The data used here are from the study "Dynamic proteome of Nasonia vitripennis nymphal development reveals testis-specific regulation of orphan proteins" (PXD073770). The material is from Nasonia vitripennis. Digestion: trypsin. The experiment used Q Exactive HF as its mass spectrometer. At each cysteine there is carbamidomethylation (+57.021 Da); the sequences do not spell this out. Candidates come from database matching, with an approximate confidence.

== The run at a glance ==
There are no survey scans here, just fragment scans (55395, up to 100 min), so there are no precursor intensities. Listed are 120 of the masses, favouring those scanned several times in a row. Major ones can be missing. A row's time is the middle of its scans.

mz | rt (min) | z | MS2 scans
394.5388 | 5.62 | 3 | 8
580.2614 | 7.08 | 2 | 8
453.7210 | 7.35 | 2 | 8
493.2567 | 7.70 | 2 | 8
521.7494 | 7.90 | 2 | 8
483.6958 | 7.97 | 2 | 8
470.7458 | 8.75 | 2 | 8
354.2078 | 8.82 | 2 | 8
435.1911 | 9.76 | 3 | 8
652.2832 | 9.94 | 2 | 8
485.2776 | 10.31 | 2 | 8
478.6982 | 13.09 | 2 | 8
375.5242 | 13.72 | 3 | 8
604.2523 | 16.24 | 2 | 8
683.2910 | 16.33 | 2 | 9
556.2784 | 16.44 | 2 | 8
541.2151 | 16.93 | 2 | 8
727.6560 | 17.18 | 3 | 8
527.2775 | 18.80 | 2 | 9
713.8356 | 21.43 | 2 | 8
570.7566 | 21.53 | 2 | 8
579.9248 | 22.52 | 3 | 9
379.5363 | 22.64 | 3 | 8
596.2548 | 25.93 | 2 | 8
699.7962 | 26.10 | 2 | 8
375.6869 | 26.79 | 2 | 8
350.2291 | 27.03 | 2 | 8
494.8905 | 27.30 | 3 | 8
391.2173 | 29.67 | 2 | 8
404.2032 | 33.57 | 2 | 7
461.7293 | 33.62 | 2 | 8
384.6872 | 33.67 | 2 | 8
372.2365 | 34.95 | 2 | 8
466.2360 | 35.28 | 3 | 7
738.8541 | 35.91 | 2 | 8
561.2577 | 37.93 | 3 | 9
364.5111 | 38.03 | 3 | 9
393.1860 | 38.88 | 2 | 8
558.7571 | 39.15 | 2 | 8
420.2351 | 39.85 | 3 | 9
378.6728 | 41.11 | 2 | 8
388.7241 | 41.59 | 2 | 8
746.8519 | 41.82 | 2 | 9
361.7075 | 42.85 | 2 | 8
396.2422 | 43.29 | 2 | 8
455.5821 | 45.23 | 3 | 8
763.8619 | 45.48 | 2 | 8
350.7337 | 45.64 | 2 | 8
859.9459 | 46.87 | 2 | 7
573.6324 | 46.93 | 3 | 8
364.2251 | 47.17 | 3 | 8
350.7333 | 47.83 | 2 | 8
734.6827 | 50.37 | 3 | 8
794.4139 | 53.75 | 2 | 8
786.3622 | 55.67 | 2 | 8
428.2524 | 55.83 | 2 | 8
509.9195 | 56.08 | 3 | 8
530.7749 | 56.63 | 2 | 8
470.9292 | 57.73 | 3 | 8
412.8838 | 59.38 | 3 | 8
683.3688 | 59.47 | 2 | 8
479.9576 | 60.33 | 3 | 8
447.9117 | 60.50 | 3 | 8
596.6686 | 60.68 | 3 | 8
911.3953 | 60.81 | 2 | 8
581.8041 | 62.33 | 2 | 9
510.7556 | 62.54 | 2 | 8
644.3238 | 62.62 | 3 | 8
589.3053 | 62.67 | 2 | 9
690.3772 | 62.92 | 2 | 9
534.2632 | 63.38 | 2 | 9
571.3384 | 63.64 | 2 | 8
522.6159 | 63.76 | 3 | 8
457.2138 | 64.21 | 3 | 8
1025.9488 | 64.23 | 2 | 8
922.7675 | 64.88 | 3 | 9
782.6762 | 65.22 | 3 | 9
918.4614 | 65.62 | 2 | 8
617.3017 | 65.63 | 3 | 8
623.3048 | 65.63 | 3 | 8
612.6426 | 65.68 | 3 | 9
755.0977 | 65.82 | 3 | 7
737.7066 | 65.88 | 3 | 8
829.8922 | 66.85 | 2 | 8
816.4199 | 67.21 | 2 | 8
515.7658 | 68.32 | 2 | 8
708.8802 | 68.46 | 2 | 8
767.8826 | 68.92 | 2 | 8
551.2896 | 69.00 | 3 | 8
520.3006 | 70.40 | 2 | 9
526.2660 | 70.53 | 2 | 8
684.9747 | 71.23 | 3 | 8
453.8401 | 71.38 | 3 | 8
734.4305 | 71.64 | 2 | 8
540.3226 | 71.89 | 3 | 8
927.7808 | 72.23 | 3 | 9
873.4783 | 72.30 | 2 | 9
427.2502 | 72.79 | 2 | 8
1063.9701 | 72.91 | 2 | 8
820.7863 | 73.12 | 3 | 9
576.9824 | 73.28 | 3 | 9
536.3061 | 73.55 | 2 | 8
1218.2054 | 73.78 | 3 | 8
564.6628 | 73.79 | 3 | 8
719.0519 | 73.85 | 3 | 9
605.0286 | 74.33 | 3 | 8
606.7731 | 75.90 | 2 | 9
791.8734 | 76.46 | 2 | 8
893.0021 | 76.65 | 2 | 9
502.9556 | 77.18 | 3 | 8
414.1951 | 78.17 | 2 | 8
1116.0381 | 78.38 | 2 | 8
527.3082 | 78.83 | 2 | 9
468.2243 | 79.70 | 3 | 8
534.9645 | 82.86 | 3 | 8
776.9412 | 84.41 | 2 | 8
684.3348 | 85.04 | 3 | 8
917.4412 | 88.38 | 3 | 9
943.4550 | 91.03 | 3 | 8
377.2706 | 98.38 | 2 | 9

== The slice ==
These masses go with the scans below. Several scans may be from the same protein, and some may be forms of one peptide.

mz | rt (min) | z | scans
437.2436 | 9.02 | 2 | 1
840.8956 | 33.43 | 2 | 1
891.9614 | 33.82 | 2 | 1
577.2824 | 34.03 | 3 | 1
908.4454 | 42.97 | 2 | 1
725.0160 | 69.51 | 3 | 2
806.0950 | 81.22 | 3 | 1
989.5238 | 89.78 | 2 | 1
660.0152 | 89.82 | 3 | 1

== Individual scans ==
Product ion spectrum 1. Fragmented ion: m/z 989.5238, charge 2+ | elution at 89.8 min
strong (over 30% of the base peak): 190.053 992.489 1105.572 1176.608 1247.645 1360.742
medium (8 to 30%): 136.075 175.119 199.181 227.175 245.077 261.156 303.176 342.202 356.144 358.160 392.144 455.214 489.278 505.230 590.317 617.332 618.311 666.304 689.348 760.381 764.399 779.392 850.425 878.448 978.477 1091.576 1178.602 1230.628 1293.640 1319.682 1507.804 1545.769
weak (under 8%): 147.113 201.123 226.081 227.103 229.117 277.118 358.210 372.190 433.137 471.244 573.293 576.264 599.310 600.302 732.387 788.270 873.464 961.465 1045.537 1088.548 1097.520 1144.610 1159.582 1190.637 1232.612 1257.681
Leading candidate: LLDEFLAALNNFQSVQR, probability 99%
Matched peaks: 175.119 is y1, 303.176 is y2, 489.278 is y4, 617.332 is y5, 764.399 is y6, 878.448 is y7, 992.489 is y8, 1105.572 is y9, 1176.608 is y10, 1247.645 is y11, 1360.742 is y12, 1507.804 is y13, 227.175 is b2, 342.202 is b3, 471.244 is b4, 618.311 is b5, 873.464 is b8, 1088.548 is y9-NH3, 1159.582 is y10-NH3, 1230.628 is y11-NH3, 600.302 is b5-H2O, 199.181 is a2, 590.317 is a5, 201.123 is internal-LD-CO, 229.117 is internal-LD, 245.077 is internal-DE, 277.118 is internal-EF, 358.160 is internal-LDE, 392.144 is internal-DEF, 505.230 is internal-LDEF

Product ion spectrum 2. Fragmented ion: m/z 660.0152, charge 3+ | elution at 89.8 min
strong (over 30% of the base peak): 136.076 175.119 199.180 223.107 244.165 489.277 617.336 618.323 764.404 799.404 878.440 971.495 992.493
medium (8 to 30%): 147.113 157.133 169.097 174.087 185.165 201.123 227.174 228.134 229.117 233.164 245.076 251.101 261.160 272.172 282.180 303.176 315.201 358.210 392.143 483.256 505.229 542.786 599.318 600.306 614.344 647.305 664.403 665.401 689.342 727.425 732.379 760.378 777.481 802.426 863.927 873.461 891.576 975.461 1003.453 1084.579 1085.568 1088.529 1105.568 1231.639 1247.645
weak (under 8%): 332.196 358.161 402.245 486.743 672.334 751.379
The same neutral mass as scan 1, in a different charge state and at about the same time. The peaks in common include that scan's y2, y4, y5, y6, y7, y8, y9 and y11.
Leading candidate: LLDEFLAALNNFQSVQR, probability 99%
Matched peaks: 175.119 is y1, 303.176 is y2, 402.245 is y3, 489.277 is y4, 617.336 is y5, 764.404 is y6, 878.440 is y7, 992.493 is y8, 1105.568 is y9, 1247.645 is y11, 227.174 is b2, 618.323 is b5, 802.426 is b7, 873.461 is b8, 599.318 is y5-H2O, 975.461 is y8-NH3, 1088.529 is y9-NH3, 600.306 is b5-H2O, 199.180 is a2, 201.123 is internal-LD-CO, 228.134 is internal-LN, 229.117 is internal-LD, 233.164 is internal-FL-CO, 245.076 is internal-DE, 261.160 is internal-FL, 332.196 is internal-FLA, 358.161 is internal-LDE, 392.143 is internal-DEF, 505.229 is internal-LDEF

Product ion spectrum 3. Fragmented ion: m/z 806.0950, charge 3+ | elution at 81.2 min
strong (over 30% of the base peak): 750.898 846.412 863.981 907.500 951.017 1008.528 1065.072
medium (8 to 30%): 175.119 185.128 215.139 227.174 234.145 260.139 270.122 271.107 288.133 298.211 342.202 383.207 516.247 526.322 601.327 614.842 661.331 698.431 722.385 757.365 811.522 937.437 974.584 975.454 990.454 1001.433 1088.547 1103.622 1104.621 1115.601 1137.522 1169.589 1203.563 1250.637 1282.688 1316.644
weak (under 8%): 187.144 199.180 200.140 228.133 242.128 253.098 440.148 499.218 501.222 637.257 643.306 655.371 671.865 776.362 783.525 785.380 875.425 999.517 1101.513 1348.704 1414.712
Leading candidate: WTLDSSLIGTNPGLGFRPISER, probability 99%
Matched peaks: 175.119 is y1, 601.327 is y5, 614.842 is y11 2+, 671.865 is y12 2+, 722.385 is y13 2+, 750.898 is y14 2+, 863.981 is y16 2+, 907.500 is y17 2+, 951.017 is y18 2+, 1008.528 is y19 2+, 1065.072 is y20 2+, 1115.601 is y21 2+, 288.133 is b2, 516.247 is b4, 999.517 is y19-H2O 2+, 270.122 is b2-H2O, 383.207 is b3-H2O, 785.380 is b7-H2O, 260.139 is a2, 187.144 is internal-TL-CO, 199.180 is internal-LI-CO, 215.139 is internal-TL, 227.174 is internal-LI, 228.133 is internal-GLG
Looks chimeric with: FIRLPAIYEM[+15.9949]YPNM[+15.9949]FFDSK (3+, m/z 805.39): 234.145 is y2, 643.306 is y5, 698.431 is b6, 811.522 is b7, 974.584 is b8, 1001.433 is y8, 1103.622 is b9

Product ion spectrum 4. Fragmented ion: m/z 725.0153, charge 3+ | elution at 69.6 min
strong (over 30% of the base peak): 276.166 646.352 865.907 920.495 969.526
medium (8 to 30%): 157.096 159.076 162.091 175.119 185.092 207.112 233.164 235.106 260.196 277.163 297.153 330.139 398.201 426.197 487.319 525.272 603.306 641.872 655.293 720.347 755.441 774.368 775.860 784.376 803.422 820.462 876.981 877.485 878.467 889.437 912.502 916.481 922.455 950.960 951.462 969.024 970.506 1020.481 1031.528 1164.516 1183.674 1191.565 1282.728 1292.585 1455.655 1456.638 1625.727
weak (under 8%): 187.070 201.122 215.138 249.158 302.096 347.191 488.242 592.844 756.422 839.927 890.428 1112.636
Leading candidate: TGNGLYQFQDYLREPDTR, probability 99%
Matched peaks: 175.119 is y1, 276.166 is y2, 488.242 is y4, 525.272 is y8 2+, 720.347 is y11 2+, 784.376 is y12 2+, 865.907 is y13 2+, 922.455 is y14 2+, 950.960 is y15 2+, 159.076 is b2, 330.139 is b4, 1031.528 is y8-H2O, 775.860 is y12-NH3 2+, 426.197 is b5-NH3, 951.462 is y15 2+ isotope

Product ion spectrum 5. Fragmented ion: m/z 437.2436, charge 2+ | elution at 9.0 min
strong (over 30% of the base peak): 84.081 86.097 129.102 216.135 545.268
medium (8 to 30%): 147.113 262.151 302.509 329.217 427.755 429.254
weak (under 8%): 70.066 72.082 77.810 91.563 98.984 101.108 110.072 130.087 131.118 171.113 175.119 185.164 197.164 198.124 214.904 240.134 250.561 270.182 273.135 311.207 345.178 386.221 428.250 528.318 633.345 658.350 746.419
Leading candidate: SKLPESGR, probability 90%
Matched peaks: 175.119 is y1, 545.268 is y5, 273.135 is y5 2+, 658.350 is y6, 216.135 is b2, 329.217 is b3, 198.124 is b2-H2O, 311.207 is b3-H2O, 70.066 is P immonium, 84.081 is K-NH3 immonium, 86.097 is L/I immonium, 101.108 is K immonium

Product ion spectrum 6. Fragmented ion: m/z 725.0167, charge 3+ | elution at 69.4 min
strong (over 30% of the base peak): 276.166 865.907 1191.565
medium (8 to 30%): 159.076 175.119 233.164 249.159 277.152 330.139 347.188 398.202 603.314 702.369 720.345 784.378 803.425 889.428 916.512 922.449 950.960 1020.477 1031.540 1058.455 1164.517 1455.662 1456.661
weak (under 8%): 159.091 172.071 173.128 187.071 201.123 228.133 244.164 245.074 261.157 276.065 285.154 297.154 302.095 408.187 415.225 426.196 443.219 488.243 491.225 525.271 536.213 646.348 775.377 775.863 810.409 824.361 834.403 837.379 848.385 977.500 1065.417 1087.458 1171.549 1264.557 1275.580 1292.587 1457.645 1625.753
The same precursor as scan 4 and at about the same time. The peaks in common include scan 4's y2, y4, y8 2+, y11 2+, y12 2+, y13 2+, y14 2+ and y15 2+.
Leading candidate: TGNGLYQFQDYLREPDTR, probability 99%
Matched peaks: 175.119 is y1, 276.166 is y2, 488.243 is y4, 525.271 is y8 2+, 720.345 is y11 2+, 784.378 is y12 2+, 865.907 is y13 2+, 922.449 is y14 2+, 950.960 is y15 2+, 159.076 is b2, 330.139 is b4, 443.219 is b5, 1275.580 is y10-NH3, 775.377 is y12-H2O 2+, 775.863 is y12-NH3 2+, 426.196 is b5-NH3, 172.071 is internal-GN, 249.159 is internal-LY-CO, 277.152 is internal-LY, 285.154 is internal-NGL

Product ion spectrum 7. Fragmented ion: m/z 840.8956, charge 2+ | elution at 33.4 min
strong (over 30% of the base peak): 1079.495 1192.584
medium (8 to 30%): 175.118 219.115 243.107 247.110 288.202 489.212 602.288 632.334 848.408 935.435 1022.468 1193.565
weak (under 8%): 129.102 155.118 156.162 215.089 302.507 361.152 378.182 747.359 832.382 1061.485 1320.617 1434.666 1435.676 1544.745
Leading candidate: M[+15.9949]VNQLGSSTDSQELR, probability 99%
Matched peaks: 175.118 is y1, 288.202 is y2, 632.334 is y5, 747.359 is y6, 848.408 is y7, 935.435 is y8, 1022.468 is y9, 1079.495 is y10, 1192.584 is y11, 1320.617 is y12, 1434.666 is y13, 247.110 is b2, 361.152 is b3, 489.212 is b4, 602.288 is b5, 1061.485 is y10-H2O, 219.115 is a2, 832.382 is prec-NH3 2+, 243.107 is internal-NQ, 1435.676 is y13 isotope

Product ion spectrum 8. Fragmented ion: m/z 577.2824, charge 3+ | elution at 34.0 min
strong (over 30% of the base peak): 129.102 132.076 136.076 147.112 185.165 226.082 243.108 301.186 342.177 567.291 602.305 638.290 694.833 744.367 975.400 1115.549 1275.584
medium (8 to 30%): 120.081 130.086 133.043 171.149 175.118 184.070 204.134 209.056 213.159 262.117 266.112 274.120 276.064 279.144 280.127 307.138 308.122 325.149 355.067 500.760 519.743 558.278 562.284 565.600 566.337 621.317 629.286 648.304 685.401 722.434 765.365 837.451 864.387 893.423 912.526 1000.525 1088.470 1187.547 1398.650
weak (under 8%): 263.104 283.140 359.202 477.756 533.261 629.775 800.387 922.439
Leading candidate: NQVICDYDRPPAPGK, probability 99%
Matched peaks: 147.112 is y1, 204.134 is y2, 301.186 is y3, 566.337 is y6, 722.434 is y7, 837.451 is y8, 1000.525 is y9, 500.760 is y9 2+, 1115.549 is y10, 558.278 is y10 2+, 1275.584 is y11, 638.290 is y11 2+, 694.833 is y12 2+, 744.367 is y13 2+, 243.108 is b2, 342.177 is b3, 129.102 is y1-H2O, 130.086 is y1-NH3, 629.286 is y11-H2O 2+, 629.775 is y11-NH3 2+, 226.082 is b2-NH3, 325.149 is b3-NH3, 185.165 is internal-VI-CO, 213.159 is internal-VI, 274.120 is internal-IC, 276.064 is internal-CD, 133.043 is C(cam) immonium, 136.076 is Y immonium

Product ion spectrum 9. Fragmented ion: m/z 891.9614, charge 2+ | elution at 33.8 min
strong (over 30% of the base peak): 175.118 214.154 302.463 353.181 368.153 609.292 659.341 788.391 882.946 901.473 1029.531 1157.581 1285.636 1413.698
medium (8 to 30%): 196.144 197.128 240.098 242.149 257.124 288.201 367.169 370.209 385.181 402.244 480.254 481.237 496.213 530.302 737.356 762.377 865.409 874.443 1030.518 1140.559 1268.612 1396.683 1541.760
Leading candidate: QIQQQQQLEEQNIR, probability 99%
Matched peaks: 175.118 is y1, 288.201 is y2, 402.244 is y3, 530.302 is y4, 659.341 is y5, 788.391 is y6, 901.473 is y7, 1029.531 is y8, 1157.581 is y9, 1285.636 is y10, 1413.698 is y11, 1541.760 is y12, 242.149 is b2, 370.209 is b3, 1140.559 is y9-NH3, 1268.612 is y10-NH3, 1396.683 is y11-NH3, 762.377 is y12-H2O 2+, 353.181 is b3-NH3, 480.254 is b4-H2O, 481.237 is b4-NH3, 609.292 is b5-NH3, 737.356 is b6-NH3, 865.409 is b7-NH3, 214.154 is a2, 882.946 is prec-H2O 2+, 257.124 is internal-QQ, 385.181 is internal-QQQ

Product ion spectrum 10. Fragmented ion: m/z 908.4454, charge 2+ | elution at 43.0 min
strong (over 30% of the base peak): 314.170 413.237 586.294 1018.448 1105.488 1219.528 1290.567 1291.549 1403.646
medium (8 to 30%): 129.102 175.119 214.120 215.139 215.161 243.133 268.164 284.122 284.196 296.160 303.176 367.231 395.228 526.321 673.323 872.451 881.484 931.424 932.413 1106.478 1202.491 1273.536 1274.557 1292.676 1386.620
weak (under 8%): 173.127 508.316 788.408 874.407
Leading candidate: ELAVLANSSGSNSPGEQR, probability 99%
Matched peaks: 175.119 is y1, 303.176 is y2, 586.294 is y5, 673.323 is y6, 874.407 is y8, 931.424 is y9, 1018.448 is y10, 1105.488 is y11, 1219.528 is y12, 1290.567 is y13, 1403.646 is y14, 243.133 is b2, 314.170 is b3, 413.237 is b4, 526.321 is b5, 1202.491 is y12-NH3, 1273.536 is y13-NH3, 1386.620 is y14-NH3, 296.160 is b3-H2O, 395.228 is b4-H2O, 508.316 is b5-H2O, 215.139 is a2, 284.122 is internal-PGE, 284.196 is internal-LAV

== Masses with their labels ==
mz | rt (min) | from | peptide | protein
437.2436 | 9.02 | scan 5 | SKLPESGR | Sodium/potassium-transporting ATPase subunit beta-2 (A0A7M7G5S3)
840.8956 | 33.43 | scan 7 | M[+15.9949]VNQLGSSTDSQELR | t-SNARE coiled-coil homology domain-containing protein (A0A7M7HD58)
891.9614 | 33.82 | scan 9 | QIQQQQQLEEQNIR | t-SNARE coiled-coil homology domain-containing protein (A0A7M7HD58)
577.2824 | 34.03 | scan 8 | NQVICDYDRPPAPGK | Sodium/potassium-transporting ATPase subunit beta-2 (A0A7M7G5S3)
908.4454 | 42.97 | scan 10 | ELAVLANSSGSNSPGEQR | t-SNARE coiled-coil homology domain-containing protein (A0A7M7HD58)
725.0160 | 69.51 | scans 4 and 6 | TGNGLYQFQDYLREPDTR | Sodium/potassium-transporting ATPase subunit beta-2 (A0A7M7G5S3)
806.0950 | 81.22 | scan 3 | WTLDSSLIGTNPGLGFRPISER | Sodium/potassium-transporting ATPase subunit beta-2 (A0A7M7G5S3)
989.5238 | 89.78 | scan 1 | LLDEFLAALNNFQSVQR | t-SNARE coiled-coil homology domain-containing protein (A0A7M7HD58)
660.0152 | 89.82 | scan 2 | LLDEFLAALNNFQSVQR | t-SNARE coiled-coil homology domain-containing protein (A0A7M7HD58)

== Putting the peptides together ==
- Scans 1, 2, 7, 9 and 10: 4 peptides of t-SNARE coiled-coil homology domain-containing protein (100122560, A0A7M7HD58). These scans cover residues 43-57, 80-97, 106-122 and 163-176 of its 272 residues.
- Scans 3, 4, 5, 6 and 8: 4 peptides of Sodium/potassium-transporting ATPase subunit beta-2 (100120601, A0A7M7G5S3). These scans cover residues 8-25, 87-108 and 143-165 of its 327 residues.